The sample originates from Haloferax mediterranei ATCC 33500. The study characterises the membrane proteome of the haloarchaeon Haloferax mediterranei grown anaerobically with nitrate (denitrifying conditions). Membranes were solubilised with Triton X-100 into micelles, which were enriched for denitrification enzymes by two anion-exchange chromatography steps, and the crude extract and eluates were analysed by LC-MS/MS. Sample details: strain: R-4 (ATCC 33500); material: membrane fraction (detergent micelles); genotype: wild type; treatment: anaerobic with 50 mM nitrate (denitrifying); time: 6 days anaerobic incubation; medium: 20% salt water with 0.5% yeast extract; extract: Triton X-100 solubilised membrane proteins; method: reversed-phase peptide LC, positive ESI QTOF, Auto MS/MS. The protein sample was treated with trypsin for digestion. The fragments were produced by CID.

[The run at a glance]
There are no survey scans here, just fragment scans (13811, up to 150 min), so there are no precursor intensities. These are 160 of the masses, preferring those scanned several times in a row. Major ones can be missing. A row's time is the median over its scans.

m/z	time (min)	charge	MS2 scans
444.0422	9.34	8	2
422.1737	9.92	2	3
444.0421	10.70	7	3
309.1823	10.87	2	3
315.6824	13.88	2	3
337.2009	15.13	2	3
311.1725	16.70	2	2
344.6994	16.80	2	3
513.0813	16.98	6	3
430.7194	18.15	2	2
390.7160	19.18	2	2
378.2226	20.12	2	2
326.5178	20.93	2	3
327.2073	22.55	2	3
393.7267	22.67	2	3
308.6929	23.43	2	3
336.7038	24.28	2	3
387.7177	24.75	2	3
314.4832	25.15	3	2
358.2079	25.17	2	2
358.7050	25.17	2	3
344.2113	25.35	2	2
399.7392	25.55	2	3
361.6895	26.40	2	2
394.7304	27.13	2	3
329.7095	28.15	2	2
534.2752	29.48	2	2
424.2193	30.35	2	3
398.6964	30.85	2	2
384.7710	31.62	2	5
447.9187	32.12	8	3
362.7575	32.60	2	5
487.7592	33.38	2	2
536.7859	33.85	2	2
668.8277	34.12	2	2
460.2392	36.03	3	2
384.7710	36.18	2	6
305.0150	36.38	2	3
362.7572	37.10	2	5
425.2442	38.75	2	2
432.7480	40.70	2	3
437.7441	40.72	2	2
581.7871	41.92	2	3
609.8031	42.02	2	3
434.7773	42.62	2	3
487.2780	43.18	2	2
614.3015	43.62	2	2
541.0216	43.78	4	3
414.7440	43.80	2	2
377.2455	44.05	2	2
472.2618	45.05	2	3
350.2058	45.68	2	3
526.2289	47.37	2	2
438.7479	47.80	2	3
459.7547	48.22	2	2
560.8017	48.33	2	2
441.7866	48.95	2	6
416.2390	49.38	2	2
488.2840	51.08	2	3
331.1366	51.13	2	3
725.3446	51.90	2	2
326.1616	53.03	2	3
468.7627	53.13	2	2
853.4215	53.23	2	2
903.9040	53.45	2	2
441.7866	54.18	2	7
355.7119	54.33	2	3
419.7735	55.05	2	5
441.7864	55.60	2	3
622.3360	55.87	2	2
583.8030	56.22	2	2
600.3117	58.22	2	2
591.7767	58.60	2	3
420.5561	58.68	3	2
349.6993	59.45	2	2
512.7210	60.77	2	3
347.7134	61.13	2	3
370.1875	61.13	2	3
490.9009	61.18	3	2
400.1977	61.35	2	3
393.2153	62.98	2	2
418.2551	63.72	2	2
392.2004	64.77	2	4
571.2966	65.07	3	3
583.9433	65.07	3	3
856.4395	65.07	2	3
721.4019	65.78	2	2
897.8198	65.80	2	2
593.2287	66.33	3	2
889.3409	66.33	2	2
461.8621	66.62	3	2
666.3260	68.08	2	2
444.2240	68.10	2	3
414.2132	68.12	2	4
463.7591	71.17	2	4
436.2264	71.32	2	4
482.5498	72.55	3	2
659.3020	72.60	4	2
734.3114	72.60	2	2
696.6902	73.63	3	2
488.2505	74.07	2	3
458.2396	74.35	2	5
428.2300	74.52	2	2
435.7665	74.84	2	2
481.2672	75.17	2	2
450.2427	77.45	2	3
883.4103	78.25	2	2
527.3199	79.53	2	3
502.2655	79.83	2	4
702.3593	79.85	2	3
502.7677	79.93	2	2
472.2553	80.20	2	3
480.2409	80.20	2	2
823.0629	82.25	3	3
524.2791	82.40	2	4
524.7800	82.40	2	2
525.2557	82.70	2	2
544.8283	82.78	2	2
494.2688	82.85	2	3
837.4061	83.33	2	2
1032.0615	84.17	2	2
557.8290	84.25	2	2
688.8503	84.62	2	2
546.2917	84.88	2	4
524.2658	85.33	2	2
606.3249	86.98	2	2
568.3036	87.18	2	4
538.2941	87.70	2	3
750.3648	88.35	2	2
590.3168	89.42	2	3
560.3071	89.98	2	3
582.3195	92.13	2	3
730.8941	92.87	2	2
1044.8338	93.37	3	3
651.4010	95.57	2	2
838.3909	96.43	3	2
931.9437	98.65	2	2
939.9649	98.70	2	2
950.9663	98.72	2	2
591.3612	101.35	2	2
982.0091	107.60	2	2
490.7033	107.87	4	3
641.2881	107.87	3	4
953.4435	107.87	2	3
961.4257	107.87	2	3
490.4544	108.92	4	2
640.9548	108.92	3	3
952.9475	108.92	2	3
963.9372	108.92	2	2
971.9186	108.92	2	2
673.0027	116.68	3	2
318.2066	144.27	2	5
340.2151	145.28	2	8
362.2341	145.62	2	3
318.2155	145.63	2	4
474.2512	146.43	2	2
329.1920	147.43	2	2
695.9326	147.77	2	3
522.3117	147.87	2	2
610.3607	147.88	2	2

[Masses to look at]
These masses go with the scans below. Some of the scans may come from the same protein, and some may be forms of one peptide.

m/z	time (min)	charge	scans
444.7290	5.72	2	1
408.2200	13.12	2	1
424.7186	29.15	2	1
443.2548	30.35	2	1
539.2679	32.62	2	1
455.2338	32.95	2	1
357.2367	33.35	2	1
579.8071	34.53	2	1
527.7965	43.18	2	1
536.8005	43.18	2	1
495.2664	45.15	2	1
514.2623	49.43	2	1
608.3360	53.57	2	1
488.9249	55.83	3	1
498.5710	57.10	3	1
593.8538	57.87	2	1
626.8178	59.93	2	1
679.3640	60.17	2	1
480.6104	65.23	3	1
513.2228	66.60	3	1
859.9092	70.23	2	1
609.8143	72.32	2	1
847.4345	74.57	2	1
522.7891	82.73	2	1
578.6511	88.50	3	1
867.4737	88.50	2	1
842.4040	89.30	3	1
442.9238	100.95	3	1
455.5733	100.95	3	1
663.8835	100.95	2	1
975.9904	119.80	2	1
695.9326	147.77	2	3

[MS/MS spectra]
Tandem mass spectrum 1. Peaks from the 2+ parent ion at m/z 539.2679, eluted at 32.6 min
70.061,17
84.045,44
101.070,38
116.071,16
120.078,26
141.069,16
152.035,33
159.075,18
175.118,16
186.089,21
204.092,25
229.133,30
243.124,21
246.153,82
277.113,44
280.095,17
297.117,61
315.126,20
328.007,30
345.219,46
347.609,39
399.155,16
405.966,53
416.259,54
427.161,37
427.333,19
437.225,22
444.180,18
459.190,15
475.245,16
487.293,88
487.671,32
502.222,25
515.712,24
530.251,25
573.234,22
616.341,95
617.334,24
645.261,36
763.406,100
Top candidate: EGQFEAAVAR
Reliability: near certain, 99%
Source protein: Electron transfer flavoprotein alpha subunit (etfA1, I3R858)
Marked peaks: 84.05 immonium E-18 | 101.07 immonium Q | 120.08 immonium F | 159.08 a2 | 175.12 y1 | 229.13 y2-17 | 246.15 y2 | 297.12 b3-18 | 315.13 b3 | 345.22 y3 | 416.26 y4 | 437.23 y8-18(2+) | 444.18 b4-18 | 487.29 y5 | 530.25 prec-18(2+) | 573.23 b5-18 | 616.34 y6 | 645.26 b6-17 | 763.41 y7

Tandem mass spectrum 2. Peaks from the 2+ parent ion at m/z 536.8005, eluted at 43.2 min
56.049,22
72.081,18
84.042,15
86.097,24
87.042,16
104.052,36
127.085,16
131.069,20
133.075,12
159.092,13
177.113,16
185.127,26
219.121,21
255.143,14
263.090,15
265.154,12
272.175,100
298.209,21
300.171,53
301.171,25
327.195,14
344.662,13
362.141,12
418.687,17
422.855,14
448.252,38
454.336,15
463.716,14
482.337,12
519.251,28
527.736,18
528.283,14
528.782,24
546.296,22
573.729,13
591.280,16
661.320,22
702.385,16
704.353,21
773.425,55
Top candidate: WIAGVAATQR
Reliability: long shot, 30%
Runners-up: none of these (likely, 70%)
Source protein: Acyl-CoA synthetase (BM92_11500, A0A059TWY6), if the peptide is right
Marked peaks: 72.08 immonium V | 86.10 immonium L/I | 159.09 immonium W | 272.18 a2 | 300.17 b2 | 528.28 prec-17(2+) | 546.30 y5 | 702.39 y7 | 773.43 y8

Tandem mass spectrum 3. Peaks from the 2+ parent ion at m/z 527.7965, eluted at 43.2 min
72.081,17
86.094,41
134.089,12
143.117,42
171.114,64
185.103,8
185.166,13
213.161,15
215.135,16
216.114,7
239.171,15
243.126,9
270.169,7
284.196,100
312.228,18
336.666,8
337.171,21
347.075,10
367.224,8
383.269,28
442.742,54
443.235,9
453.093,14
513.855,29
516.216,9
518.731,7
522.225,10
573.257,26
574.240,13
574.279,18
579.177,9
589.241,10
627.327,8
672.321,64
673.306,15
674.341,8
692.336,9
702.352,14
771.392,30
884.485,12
Top candidate: AVLVVGDEPR
Reliability: very likely, 90%
Source protein: Cation-transporting ATPase (tpa04, I3R348)
Marked peaks: 72.08 immonium V | 86.09 immonium L/I | 143.12 a2 | 171.11 b2 | 284.20 b3 | 312.23 internal VLV | 336.67 y6(2+) | 383.27 b4 | 442.74 y8(2+) | 573.26 y5 | 672.32 y6 | 771.39 y7 | 884.49 y8

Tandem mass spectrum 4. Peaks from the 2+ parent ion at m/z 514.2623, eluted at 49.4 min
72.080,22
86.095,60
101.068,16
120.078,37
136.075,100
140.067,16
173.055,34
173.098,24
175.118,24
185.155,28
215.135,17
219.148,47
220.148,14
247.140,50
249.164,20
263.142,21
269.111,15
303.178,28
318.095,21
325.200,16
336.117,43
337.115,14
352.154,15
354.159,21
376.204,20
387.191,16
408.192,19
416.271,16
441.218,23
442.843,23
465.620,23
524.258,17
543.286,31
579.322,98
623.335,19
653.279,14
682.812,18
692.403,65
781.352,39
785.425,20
Top candidate: DGYLYLQR
Reliability: very likely, 95%
Source protein: LLM class flavin-dependent oxidoreductase (HFX_6363, I3RB74)
Marked peaks: 86.10 immonium L/I | 136.08 immonium Y | 173.06 b2 | 175.12 y1 | 303.18 y2 | 336.12 b3 | 579.32 y4 | 692.40 y5

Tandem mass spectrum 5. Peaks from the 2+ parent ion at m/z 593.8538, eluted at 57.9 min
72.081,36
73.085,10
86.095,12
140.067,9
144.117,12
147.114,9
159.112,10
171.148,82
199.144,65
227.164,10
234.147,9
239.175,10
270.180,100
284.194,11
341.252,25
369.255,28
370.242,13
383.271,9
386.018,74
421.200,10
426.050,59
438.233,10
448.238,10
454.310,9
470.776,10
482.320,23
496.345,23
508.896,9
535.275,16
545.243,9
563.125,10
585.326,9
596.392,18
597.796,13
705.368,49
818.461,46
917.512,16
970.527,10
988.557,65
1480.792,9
Top candidate: VVAVLIGSDVSK
Reliability: near certain, 99%
Source protein: Electron transfer flavoprotein alpha subunit (etfA1, I3R858)
Marked peaks: 72.08 immonium V | 86.10 immonium L/I | 147.11 y1 | 171.15 a2 | 199.14 b2 | 234.15 y2 | 270.18 b3 | 284.19 internal AVL | 341.25 a4 | 369.26 b4 | 448.24 y4 | 535.28 y5 | 705.37 y7 | 818.46 y8 | 988.56 y10

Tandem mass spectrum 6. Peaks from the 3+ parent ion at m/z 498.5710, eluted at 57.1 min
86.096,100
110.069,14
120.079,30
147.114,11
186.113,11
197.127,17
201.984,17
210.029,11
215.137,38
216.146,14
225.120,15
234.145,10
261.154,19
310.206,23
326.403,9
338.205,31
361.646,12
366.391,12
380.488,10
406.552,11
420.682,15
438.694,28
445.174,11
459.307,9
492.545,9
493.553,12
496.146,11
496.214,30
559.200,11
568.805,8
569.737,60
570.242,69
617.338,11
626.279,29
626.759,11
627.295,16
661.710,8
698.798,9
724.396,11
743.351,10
Top candidate: ELIFDDEGHGFSK
Reliability: likely, 70%
Runners-up: none of these (long shot, 30%)
Source protein: Dipeptidyl aminopeptidase/acylaminoacyl peptidase (dap2, I3R2R2), if the peptide is right
Marked peaks: 86.10 immonium L/I | 110.07 immonium H | 120.08 immonium F | 147.11 y1 | 215.14 a2 | 225.12 b2-18 | 234.15 y2 | 338.21 b3-18 | 438.69 y8(2+) | 496.21 y9(2+) | 569.74 y10(2+) | 570.24 y10(2+) M+1 | 626.28 y11(2+) | 743.35 y7-18

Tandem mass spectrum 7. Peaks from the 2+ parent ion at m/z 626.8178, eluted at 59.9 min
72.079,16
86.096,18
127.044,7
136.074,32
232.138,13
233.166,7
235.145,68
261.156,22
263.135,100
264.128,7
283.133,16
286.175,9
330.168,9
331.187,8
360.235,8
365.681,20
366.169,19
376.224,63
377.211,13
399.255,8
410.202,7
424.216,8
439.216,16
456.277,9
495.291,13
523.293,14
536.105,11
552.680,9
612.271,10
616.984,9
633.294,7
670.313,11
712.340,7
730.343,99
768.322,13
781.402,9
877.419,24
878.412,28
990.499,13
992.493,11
Top candidate: YVLFPATNN[+0.9840]GR
Reliability: very likely, 95%
Source protein: Electron transfer flavoprotein alpha subunit (etfA1, I3R858)
Marked peaks: 72.08 immonium V | 86.10 immonium L/I | 136.07 immonium Y | 232.14 y2 | 235.15 a2 | 263.14 b2 | 365.68 y7(2+) | 376.22 b3 | 439.22 y8(2+) | 523.29 b4 | 633.29 y6 | 712.34 y7-18 | 730.34 y7 | 877.42 y8 | 990.50 y9

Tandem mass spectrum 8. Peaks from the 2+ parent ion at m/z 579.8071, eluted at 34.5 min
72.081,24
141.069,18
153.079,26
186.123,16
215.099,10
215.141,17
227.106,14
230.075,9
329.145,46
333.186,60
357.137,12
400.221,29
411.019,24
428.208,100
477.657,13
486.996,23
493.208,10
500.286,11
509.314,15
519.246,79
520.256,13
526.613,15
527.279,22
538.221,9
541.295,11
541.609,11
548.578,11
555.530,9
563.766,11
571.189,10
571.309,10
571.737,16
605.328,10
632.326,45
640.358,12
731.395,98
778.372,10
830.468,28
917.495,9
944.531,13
Top candidate: VDNVVIGEGTR
Reliability: near certain, 99%
Source protein: Branched-chain-amino-acid aminotransferase (ilvE2, I3R1E3)
Marked peaks: 72.08 immonium V | 215.10 b2 | 230.08 internal DN | 329.15 b3 | 333.19 y3 | 428.21 b4 | 519.25 y5 | 527.28 b5 | 632.33 y6 | 640.36 b6 | 731.40 y7 | 830.47 y8 | 944.53 y9

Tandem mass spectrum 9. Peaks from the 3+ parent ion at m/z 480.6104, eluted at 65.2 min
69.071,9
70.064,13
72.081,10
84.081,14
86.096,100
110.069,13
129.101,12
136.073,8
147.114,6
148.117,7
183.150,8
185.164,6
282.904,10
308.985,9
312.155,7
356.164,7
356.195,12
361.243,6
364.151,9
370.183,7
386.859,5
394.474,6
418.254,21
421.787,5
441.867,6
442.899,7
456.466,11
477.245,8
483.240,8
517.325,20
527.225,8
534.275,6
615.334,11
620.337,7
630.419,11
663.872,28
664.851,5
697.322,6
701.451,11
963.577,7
Top candidate: IPEHYVALVGTLK
Reliability: near certain, 99%
Source protein: Acyl-CoA synthetase (BM92_11500, A0A059TWY6)
Marked peaks: 70.06 immonium P | 72.08 immonium V | 84.08 immonium K-17 | 86.10 immonium L/I | 110.07 immonium H | 129.10 y1-18 | 136.07 immonium Y | 147.11 y1 | 183.15 a2 | 361.24 y3 | 477.25 b4 | 517.33 y5 | 527.23 internal PEHY | 630.42 y6 | 663.87 y12(2+) | 701.45 y7 | 963.58 y9

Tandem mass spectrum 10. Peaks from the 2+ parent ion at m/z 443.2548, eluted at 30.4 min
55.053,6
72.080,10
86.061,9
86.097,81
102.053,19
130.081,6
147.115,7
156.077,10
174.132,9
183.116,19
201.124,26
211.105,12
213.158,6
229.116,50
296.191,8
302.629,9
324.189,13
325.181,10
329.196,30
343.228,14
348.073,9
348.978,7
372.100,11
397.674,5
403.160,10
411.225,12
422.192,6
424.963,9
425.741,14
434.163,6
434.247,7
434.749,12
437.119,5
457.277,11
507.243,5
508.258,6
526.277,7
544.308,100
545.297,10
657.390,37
Top candidate: EVISNPVK
Reliability: near certain, 98%
Source protein: Electron transfer flavoprotein alpha subunit (etfA1, I3R858)
Marked peaks: 72.08 immonium V | 86.10 immonium L/I | 147.12 y1 | 201.12 a2 | 211.11 b2-18 | 213.16 internal VI | 229.12 b2 | 324.19 b3-18 | 329.20 y6(2+) | 343.23 y3 | 411.23 b4-18 | 434.25 prec-18(2+) | 434.75 prec-17(2+) | 457.28 y4 | 544.31 y5 | 657.39 y6

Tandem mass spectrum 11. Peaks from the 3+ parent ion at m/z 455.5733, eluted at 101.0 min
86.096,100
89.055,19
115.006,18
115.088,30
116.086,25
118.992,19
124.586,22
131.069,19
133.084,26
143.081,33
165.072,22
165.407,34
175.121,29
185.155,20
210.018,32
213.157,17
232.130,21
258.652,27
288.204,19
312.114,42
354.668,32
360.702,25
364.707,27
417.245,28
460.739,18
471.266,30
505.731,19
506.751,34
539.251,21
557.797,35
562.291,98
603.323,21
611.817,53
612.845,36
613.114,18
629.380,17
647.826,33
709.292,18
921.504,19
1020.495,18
Top candidate: AAVLDDILVELR with a calcium ion in place of two protons (+37.947 Da); the site is not settled
Reliability: long shot, 35%
Runners-up: none of these (likely, 65%)
Source protein: Membrane protein (HFX_1273, I3R426), if the peptide is right
Marked peaks: 86.10 immonium L/I | 115.09 a2 | 143.08 b2 | 175.12 y1 | 288.20 y2 | 417.25 y3 | 562.29 y9(2+) | 611.82 y10(2+)

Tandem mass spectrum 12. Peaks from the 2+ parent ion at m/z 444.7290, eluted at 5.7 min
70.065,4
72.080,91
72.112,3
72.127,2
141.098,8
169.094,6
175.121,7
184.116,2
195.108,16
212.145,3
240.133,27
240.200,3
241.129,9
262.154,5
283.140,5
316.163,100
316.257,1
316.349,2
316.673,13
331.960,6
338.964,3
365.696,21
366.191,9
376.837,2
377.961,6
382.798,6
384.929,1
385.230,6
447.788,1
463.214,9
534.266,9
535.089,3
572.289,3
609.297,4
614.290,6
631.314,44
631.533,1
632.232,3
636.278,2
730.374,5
Top candidate: GTVPANSSR
Reliability: very likely, 95%
Source protein: Uncharacterized protein (HFX_6075, I3RAE2)
Marked peaks: 70.07 immonium P | 72.08 immonium V | 175.12 y1 | 240.13 b3-18 | 262.15 y2 | 283.14 internal PAN | 316.16 y6(2+) | 365.70 y7(2+) | 534.27 y5 | 609.30 b7-18 | 614.29 y6-17 | 631.31 y6 | 730.37 y7

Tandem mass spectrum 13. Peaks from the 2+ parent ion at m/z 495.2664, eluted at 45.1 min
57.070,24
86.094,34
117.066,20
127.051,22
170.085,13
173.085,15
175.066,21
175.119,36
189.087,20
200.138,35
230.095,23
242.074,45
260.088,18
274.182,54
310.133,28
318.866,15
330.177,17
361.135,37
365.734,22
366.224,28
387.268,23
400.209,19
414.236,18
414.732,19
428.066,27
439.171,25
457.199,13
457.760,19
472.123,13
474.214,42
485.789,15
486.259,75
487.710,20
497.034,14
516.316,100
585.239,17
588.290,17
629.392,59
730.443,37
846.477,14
Top candidate: GSDTLELVR
Reliability: near certain, 99%
Source protein: Dipeptidyl aminopeptidase/acylaminoacyl peptidase (dap2, I3R2R2)
Marked peaks: 86.09 immonium L/I | 117.07 a2 | 127.05 b2-18 | 175.12 y1 | 242.07 b3-18 | 260.09 b3 | 274.18 y2 | 361.14 b4 | 387.27 y3 | 414.24 y7-18(2+) | 414.73 y7-17(2+) | 474.21 b5 | 486.26 prec-18(2+) | 516.32 y4 | 629.39 y5 | 730.44 y6

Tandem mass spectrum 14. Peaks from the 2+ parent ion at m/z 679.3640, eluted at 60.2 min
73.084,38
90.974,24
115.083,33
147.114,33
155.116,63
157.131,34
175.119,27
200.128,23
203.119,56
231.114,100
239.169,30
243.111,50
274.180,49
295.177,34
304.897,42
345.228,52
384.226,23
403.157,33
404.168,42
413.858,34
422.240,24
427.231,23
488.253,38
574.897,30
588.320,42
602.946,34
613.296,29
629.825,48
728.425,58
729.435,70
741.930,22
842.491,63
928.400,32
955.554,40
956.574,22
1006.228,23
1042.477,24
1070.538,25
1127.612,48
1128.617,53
Top candidate: VMGDLNAQIAAVR
Reliability: near certain, 99%
Source protein: Hydantoinase B/oxoprolinase family protein (hyuB, I3R9W5)
Marked peaks: 175.12 y1 | 203.12 a2 | 231.11 b2 | 345.23 y3 | 403.16 b4 | 629.83 y12(2+) | 728.43 y7 | 842.49 y8 | 955.55 y9 | 1127.61 y11 | 1128.62 y11 M+1

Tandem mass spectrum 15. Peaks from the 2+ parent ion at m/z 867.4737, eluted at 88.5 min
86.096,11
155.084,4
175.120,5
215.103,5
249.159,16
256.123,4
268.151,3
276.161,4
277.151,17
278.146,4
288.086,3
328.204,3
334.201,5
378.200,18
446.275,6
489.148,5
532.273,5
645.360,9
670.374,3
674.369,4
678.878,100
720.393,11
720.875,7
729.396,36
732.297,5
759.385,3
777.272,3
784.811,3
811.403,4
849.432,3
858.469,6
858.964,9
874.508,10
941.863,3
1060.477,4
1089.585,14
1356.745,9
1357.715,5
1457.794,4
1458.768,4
Top candidate: IYTPGLSQSILDGITR
Reliability: near certain, 99%
Source protein: Branched-chain-amino-acid aminotransferase (ilvE2, I3R1E3)
Marked peaks: 86.10 immonium L/I | 175.12 y1 | 249.16 a2 | 276.16 y2 | 277.15 b2 | 378.20 b3 | 446.28 y4 | 532.27 b5 | 645.36 b6 | 670.37 y13-17(2+) | 678.88 y13(2+) | 720.39 y14-18(2+) | 720.88 y14-17(2+) | 729.40 y14(2+) | 858.47 prec-18(2+) | 858.96 prec-17(2+) | 874.51 y8 | 1089.59 y10 | 1356.75 y13 | 1457.79 y14 | 1458.77 b14

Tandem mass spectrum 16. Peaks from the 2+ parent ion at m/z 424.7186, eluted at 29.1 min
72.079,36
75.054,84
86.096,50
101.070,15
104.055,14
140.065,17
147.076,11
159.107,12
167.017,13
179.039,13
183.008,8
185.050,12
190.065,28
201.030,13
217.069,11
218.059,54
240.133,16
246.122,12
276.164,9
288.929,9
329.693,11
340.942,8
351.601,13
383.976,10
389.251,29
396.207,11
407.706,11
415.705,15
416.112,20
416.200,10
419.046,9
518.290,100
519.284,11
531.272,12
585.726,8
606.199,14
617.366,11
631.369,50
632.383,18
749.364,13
Top candidate: GC[+57.0215]LEITR
Reliability: near certain, 99%
Source protein: Cation-transporting ATPase (tpa04, I3R348)
Marked peaks: 86.10 immonium L/I | 190.07 a2 | 218.06 b2 | 276.16 y2 | 389.25 y3 | 396.21 y6(2+) | 415.71 prec-18(2+) | 416.20 prec-17(2+) | 518.29 y4 | 631.37 y5

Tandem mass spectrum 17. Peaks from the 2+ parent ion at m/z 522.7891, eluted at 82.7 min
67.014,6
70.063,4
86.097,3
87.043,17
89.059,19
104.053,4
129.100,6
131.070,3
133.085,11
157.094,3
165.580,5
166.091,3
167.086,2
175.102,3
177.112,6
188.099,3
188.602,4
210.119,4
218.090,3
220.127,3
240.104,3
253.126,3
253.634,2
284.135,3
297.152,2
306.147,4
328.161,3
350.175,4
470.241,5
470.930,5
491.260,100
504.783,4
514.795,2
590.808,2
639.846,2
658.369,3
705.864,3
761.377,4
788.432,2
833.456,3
Top candidate: not identified

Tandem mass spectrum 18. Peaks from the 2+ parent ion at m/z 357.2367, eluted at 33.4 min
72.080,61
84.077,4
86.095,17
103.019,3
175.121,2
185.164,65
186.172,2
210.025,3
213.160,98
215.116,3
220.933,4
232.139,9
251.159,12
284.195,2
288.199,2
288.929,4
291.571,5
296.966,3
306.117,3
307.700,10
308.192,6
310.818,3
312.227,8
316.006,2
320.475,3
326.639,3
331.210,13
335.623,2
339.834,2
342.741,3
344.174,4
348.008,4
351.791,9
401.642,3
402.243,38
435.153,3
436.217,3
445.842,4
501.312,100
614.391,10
Top candidate: VIVAVGR
Reliability: toss-up, 60%
Runners-up: VLVAVGR (long shot, 35%)
The sequence fits with Ile and with Leu.
Source protein: Electron transfer flavoprotein alpha subunit (etfA1, I3R858)
Marked peaks, assuming the first: 72.08 immonium V | 86.10 immonium L/I | 175.12 y1 | 185.16 a2 | 213.16 b2 | 215.12 y2-17 | 232.14 y2 | 251.16 y5(2+) | 284.20 internal IVA | 307.70 y6(2+) | 312.23 b3 | 331.21 y3 | 402.24 y4 | 501.31 y5 | 614.39 y6

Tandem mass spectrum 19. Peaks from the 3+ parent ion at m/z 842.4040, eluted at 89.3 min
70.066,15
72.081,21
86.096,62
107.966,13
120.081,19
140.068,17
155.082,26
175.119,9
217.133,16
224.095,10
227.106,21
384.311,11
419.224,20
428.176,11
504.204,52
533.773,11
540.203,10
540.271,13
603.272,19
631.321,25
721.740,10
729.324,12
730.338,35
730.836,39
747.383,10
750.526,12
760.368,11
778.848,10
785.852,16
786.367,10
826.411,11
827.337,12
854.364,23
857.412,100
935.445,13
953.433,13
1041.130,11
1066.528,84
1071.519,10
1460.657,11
Top candidate: EFHPQGASVIPGSFDVPEPDPFR
Reliability: very likely, 90%
Source protein: Electron transfer flavoprotein alpha subunit (etfA1, I3R858)
Marked peaks: 70.07 immonium P | 72.08 immonium V | 86.10 immonium L/I | 120.08 immonium F | 155.08 internal PG | 175.12 y1 | 533.77 b10(2+) | 631.32 y5 | 730.34 y13(2+) | 730.84 y13(2+) M+1 | 760.37 y6 | 854.36 b8 | 857.41 y7 | 935.45 b9-18 | 953.43 b9 | 1066.53 b10 | 1071.52 y9

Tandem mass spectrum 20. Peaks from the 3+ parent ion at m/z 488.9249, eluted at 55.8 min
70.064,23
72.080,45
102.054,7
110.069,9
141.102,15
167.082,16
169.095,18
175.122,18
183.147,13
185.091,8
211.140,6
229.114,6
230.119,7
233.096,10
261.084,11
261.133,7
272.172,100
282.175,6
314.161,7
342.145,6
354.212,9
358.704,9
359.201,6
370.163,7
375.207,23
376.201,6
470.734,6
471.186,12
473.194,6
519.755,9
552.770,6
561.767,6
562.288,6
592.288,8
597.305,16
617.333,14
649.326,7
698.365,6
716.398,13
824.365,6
Top candidate: APLFVLHGENDPR
Reliability: very likely, 90%
Source protein: Dipeptidyl aminopeptidase/acylaminoacyl peptidase (dap2, I3R2R2)
Marked peaks: 70.06 immonium P | 72.08 immonium V | 102.05 immonium E | 110.07 immonium H | 141.10 a2 | 169.10 b2 | 175.12 y1 | 272.17 y2 | 592.29 y10(2+) | 597.31 b11(2+) | 824.37 y7

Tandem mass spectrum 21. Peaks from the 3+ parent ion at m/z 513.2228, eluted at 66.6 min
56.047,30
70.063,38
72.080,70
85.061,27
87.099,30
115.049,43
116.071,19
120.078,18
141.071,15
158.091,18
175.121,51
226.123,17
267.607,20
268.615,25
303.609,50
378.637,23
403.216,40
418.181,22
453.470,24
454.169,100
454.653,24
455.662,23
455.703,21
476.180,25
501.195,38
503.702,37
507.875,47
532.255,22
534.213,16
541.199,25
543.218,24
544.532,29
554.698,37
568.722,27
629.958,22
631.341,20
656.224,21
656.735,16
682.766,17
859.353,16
Top candidate: GGPQIDWDVEVER with a calcium ion in place of two protons (+37.947 Da) (unlocalised)
Reliability: long shot, 35%
Runners-up: none of these (likely, 65%)
Source protein: Uncharacterized protein (HFX_6075, I3RAE2), if the peptide is right
Marked peaks: 70.06 immonium P | 72.08 immonium V | 115.05 b2 | 158.09 y1-17 | 175.12 y1 | 534.21 y8-18(2+) | 543.22 y8(2+) | 631.34 y5

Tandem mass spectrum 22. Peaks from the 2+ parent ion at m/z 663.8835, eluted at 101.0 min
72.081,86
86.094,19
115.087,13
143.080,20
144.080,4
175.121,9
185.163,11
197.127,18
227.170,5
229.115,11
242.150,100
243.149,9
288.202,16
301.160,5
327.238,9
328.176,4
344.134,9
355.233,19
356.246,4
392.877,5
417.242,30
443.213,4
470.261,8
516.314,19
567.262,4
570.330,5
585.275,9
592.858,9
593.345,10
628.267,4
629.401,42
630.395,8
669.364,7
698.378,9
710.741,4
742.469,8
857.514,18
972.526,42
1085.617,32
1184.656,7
Top candidate: AAVLDDILVELR
Reliability: near certain, 99%
Source protein: Membrane protein (HFX_1273, I3R426)
Marked peaks: 72.08 immonium V | 86.09 immonium L/I | 115.09 a2 | 143.08 b2 | 175.12 y1 | 242.15 b3 | 288.20 y2 | 327.24 a4 | 355.23 b4 | 417.24 y3 | 443.21 internal VLDD | 470.26 b5 | 516.31 y4 | 592.86 y10(2+) | 629.40 y5 | 698.38 b7 | 742.47 y6 | 857.51 y7 | 972.53 y8 | 1085.62 y9

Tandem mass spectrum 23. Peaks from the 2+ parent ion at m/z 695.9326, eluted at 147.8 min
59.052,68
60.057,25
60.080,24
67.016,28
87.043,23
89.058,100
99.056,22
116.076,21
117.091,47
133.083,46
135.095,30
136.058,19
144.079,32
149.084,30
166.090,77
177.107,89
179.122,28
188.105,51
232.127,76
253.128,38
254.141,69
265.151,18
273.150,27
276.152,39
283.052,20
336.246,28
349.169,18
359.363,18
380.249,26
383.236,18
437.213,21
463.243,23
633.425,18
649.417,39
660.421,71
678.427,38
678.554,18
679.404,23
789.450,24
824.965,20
Top candidate: not identified

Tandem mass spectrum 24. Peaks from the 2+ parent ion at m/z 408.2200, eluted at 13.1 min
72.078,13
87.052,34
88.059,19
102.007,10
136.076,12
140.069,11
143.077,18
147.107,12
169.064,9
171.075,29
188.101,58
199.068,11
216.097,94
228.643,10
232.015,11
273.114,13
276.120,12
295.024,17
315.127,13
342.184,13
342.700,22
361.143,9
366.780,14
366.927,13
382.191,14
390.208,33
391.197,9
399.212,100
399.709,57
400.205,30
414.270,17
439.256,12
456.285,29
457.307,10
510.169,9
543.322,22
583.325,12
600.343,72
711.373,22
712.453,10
Top candidate: NTGSPALR
Reliability: very likely, 90%
Source protein: YapH protein (HFX_0960, I3R369)
Marked peaks: 188.10 a2 | 199.07 b2-17 | 216.10 b2 | 273.11 b3 | 399.21 prec-18(2+) | 399.71 prec-17(2+) | 439.26 y4-17 | 456.29 y4 | 543.32 y5 | 583.33 y6-17 | 600.34 y6

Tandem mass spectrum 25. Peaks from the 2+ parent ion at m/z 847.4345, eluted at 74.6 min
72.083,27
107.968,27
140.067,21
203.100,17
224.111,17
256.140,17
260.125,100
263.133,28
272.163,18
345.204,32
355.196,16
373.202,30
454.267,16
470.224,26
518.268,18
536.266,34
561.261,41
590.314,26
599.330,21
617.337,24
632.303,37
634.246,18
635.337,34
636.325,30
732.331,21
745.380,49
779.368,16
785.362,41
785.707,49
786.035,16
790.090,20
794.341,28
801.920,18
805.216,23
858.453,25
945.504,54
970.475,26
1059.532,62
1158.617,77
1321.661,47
Top candidate: TTGLYVNSLLAGEEAR
Reliability: very likely, 90%
Source protein: Branched-chain-amino-acid aminotransferase (ilvE2, I3R1E3)
Marked peaks: 72.08 immonium V | 203.10 b2 | 260.13 b3 | 355.20 b4-18 | 373.20 b4 | 518.27 b5-18 | 536.27 b5 | 561.26 y5 | 617.34 b6-18 | 632.30 y6 | 635.34 b6 | 745.38 y7 | 858.45 y8 | 945.50 y9 | 1059.53 y10 | 1158.62 y11 | 1321.66 y12

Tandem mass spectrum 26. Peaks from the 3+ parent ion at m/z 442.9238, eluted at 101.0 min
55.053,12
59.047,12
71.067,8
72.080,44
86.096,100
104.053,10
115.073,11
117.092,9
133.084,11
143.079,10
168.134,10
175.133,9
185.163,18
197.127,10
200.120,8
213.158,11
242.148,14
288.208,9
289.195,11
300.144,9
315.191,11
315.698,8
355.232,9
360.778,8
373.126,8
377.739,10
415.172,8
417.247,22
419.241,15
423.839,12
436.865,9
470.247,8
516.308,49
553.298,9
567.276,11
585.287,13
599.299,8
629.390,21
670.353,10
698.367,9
Same neutral mass as scan 22, at another charge and at about the same time. Recurring here: that scan's b2, b3, b4, b7, y2, y3, y4 and y5.
Top candidate: AAVLDDILVELR
Reliability: near certain, 99%
Source protein: Membrane protein (HFX_1273, I3R426)
Marked peaks: 72.08 immonium V | 86.10 immonium L/I | 143.08 b2 | 185.16 internal VL-28 | 200.12 y3-18(2+) | 213.16 internal VL | 242.15 b3 | 288.21 y2 | 355.23 b4 | 417.25 y3 | 419.24 y11(3+) | 516.31 y4 | 567.28 b6-18 | 585.29 b6 | 629.39 y5 | 698.37 b7

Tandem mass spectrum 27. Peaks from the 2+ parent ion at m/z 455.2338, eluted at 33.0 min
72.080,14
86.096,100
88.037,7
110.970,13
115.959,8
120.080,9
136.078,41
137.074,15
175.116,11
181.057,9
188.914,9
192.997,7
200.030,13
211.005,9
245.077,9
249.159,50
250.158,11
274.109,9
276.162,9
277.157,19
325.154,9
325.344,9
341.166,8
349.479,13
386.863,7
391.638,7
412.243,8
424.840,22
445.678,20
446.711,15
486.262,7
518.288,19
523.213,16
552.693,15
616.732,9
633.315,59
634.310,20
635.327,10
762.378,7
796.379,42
Top candidate: IYDELTR
Reliability: very likely, 90%
Source protein: Dolichol kinase (HFX_0054, I3R0N7)
Marked peaks: 86.10 immonium L/I | 88.04 immonium D | 136.08 immonium Y | 175.12 y1 | 249.16 a2 | 276.16 y2 | 277.16 b2 | 518.29 y4 | 633.32 y5 | 634.31 b5 | 796.38 y6

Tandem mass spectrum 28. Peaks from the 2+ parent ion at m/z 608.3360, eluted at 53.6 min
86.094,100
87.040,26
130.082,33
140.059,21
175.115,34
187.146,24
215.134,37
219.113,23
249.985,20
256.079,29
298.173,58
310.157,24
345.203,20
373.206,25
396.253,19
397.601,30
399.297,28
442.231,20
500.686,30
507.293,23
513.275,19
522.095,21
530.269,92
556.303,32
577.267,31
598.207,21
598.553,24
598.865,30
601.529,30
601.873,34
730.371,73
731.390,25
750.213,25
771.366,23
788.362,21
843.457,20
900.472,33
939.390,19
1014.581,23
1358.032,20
Top candidate: TTLGLSIGSNPR
Reliability: very likely, 90%
Source protein: LLM class flavin-dependent oxidoreductase (HFX_6363, I3RB74)
Marked peaks: 86.09 immonium L/I | 298.17 b3-18 | 373.21 b4 | 442.23 y9-17(2+) | 507.29 y10(2+) | 530.27 y5 | 730.37 y7 | 843.46 y8

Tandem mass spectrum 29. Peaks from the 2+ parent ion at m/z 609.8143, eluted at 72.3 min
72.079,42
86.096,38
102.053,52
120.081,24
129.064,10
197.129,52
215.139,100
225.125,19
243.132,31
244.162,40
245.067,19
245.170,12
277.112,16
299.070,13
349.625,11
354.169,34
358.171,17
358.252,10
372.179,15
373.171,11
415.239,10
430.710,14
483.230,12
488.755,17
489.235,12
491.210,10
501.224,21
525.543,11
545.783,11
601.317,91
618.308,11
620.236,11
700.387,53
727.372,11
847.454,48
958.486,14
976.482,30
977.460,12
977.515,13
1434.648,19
Top candidate: EIEFVDELPK
Reliability: near certain, 99%
Source protein: Acyl-CoA synthetase (BM92_11500, A0A059TWY6)
Marked peaks: 72.08 immonium V | 86.10 immonium L/I | 120.08 immonium F | 215.14 a2 | 225.13 b2-18 | 243.13 b2 | 244.16 y2 | 354.17 b3-18 | 372.18 b3 | 488.76 y8(2+) | 491.21 internal EFVD | 601.32 y5 | 618.31 b5 | 700.39 y6 | 847.45 y7 | 958.49 y8-18 | 976.48 y8

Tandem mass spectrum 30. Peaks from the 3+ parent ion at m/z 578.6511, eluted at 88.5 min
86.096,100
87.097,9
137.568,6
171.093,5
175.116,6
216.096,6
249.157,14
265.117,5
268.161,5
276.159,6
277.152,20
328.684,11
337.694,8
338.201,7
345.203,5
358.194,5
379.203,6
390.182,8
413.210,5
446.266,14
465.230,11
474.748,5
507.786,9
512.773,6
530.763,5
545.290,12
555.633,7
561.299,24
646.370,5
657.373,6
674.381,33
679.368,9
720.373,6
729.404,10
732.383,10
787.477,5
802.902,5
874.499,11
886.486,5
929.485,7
Same neutral mass as scan 15, in a different charge state and at about the same time. Recurring here: scan 15's b2, y1, y4, y8 and y14(2+).
Top candidate: IYTPGLSQSILDGITR
Reliability: near certain, 99%
Source protein: Branched-chain-amino-acid aminotransferase (ilvE2, I3R1E3)
Marked peaks: 86.10 immonium L/I | 175.12 y1 | 216.10 internal SQ | 249.16 a2 | 265.12 internal YT | 277.15 b2 | 328.68 y6-18(2+) | 337.69 y6(2+) | 446.27 y4 | 545.29 y10(2+) | 561.30 y5 | 674.38 y6 | 729.40 y14(2+) | 732.38 b7 | 787.48 y7 | 874.50 y8 | 929.49 b9-18

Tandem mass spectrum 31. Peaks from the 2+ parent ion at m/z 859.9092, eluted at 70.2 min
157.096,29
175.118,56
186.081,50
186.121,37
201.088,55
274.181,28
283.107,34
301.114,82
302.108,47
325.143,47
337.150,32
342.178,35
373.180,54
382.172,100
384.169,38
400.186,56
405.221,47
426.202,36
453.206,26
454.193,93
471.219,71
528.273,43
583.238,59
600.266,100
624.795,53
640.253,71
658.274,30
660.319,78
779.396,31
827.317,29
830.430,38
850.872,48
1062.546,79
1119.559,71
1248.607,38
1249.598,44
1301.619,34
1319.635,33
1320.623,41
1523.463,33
Top candidate: EGNVAEGPGENIFMVR
Reliability: very likely, 90%
Source protein: Branched-chain-amino-acid aminotransferase (ilvE2, I3R1E3)
Marked peaks: 175.12 y1 | 201.09 internal AE | 283.11 b3-18 | 301.11 b3 | 342.18 internal GNVA | 382.17 b4-18 | 400.19 b4 | 405.22 y3 | 453.21 b5-18 | 454.19 b5-17 | 471.22 b5 | 583.24 b6-17 | 600.27 b6 | 624.80 y11(2+) | 640.25 b7-17 | 660.32 y12(2+) | 1062.55 y9 | 1119.56 y10 | 1248.61 y11 | 1301.62 y12-18 | 1319.64 y12

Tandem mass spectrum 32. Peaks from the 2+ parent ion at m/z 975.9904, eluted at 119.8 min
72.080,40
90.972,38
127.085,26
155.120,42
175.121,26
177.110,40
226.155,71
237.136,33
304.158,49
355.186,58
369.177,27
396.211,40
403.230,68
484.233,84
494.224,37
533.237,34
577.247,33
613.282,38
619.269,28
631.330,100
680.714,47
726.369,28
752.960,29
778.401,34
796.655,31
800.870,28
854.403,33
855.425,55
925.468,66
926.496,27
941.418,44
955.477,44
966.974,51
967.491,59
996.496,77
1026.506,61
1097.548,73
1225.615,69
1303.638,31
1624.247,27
Top candidate: GPVTEELQTAFFDLVER
Reliability: near certain, 99%
Source protein: Branched-chain-amino-acid aminotransferase (ilvE2, I3R1E3)
Marked peaks: 72.08 immonium V | 127.09 a2 | 175.12 y1 | 226.16 a3 | 304.16 y2 | 403.23 y3 | 484.23 b5 | 613.28 b6 | 631.33 y5 | 726.37 b7 | 778.40 y6 | 854.40 b8 | 925.47 y7 | 955.48 b9 | 966.97 prec-18(2+) | 967.49 prec-17(2+) | 996.50 y8 | 1026.51 b10 | 1097.55 y9 | 1225.62 y10 | 1303.64 b12-17

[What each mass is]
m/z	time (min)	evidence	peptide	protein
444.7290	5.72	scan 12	GTVPANSSR	Uncharacterized protein (I3RAE2)
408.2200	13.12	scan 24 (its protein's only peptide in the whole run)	NTGSPALR	YapH protein (I3R369) (rests on one peptide)
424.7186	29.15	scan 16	GC[+57.0215]LEITR	tpa04
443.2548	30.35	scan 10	EVISNPVK	etfA1
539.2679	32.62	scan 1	EGQFEAAVAR	etfA1
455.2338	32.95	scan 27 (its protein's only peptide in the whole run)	IYDELTR	Dolichol kinase (I3R0N7) (rests on one peptide)
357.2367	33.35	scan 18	VIVAVGR (I or L uncertain)	etfA1
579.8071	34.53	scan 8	VDNVVIGEGTR	ilvE2
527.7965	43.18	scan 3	AVLVVGDEPR	tpa04
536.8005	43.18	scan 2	WIAGVAATQR (only a guess)	Acyl-CoA synthetase (A0A059TWY6), if the peptide is right
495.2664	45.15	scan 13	GSDTLELVR	dap2
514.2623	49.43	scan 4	DGYLYLQR	LLM class flavin-dependent oxidoreductase (I3RB74)
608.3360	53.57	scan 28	TTLGLSIGSNPR	LLM class flavin-dependent oxidoreductase (I3RB74)
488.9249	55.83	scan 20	APLFVLHGENDPR	dap2
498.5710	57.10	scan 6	ELIFDDEGHGFSK (uncertain)	dap2, if the peptide is right
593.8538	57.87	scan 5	VVAVLIGSDVSK	etfA1
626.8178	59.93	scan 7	YVLFPATNN[+0.9840]GR	etfA1
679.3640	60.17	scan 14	VMGDLNAQIAAVR	hyuB
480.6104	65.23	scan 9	IPEHYVALVGTLK	Acyl-CoA synthetase (A0A059TWY6)
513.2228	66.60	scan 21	GGPQIDWDVEVER with a calcium ion in place of two protons (+37.947 Da); the site is not settled (only a guess)	Uncharacterized protein (I3RAE2), if the peptide is right
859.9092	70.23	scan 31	EGNVAEGPGENIFMVR	ilvE2
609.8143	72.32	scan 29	EIEFVDELPK	Acyl-CoA synthetase (A0A059TWY6)
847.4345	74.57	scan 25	TTGLYVNSLLAGEEAR	ilvE2
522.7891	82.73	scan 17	unknown	-
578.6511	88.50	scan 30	IYTPGLSQSILDGITR	ilvE2
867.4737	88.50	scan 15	IYTPGLSQSILDGITR	ilvE2
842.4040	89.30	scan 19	EFHPQGASVIPGSFDVPEPDPFR	etfA1
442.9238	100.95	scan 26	AAVLDDILVELR	Membrane protein (I3R426)
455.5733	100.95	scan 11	AAVLDDILVELR plus a calcium ion in place of two protons (+37.947 Da), site not determined (only a guess)	Membrane protein (I3R426), if the peptide is right
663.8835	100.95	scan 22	AAVLDDILVELR	Membrane protein (I3R426)
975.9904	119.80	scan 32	GPVTEELQTAFFDLVER	ilvE2
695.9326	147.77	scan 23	unknown	-

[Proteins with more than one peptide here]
- Scans 1, 5, 7, 10, 18 and 19: 6 peptides of Electron transfer flavoprotein alpha subunit (etfA1, I3R858). These scans cover residues 201-212, 276-286, 312-319, 357-379, 416-422 and 543-552 of its 594 residues.
- Scans 3 and 16: 2 peptides of Cation-transporting ATPase (tpa04, I3R348). These scans cover residues 49-55 and 631-640 of its 810 residues.
- Scans 4 and 28: 2 peptides of LLM class flavin-dependent oxidoreductase (HFX_6363, I3RB74). These scans cover residues 104-115 and 246-253 of its 333 residues.
- Scans 8, 15, 25, 30, 31 and 32: 5 peptides of Branched-chain-amino-acid aminotransferase (ilvE2, I3R1E3). These scans cover residues 162-177, 190-205, 209-224 and 270-297 of its 312 residues.
- Scans 9 and 29: 2 peptides of Acyl-CoA synthetase (BM92_11500, A0A059TWY6). These scans cover residues 98-110 and 527-536 of its 555 residues. Scan 2 may belong here too.
- Scans 13 and 20: 2 peptides of Dipeptidyl aminopeptidase/acylaminoacyl peptidase (dap2, I3R2R2). These scans cover residues 220-228 and 536-548 of its 606 residues. Scan 6 may belong here too.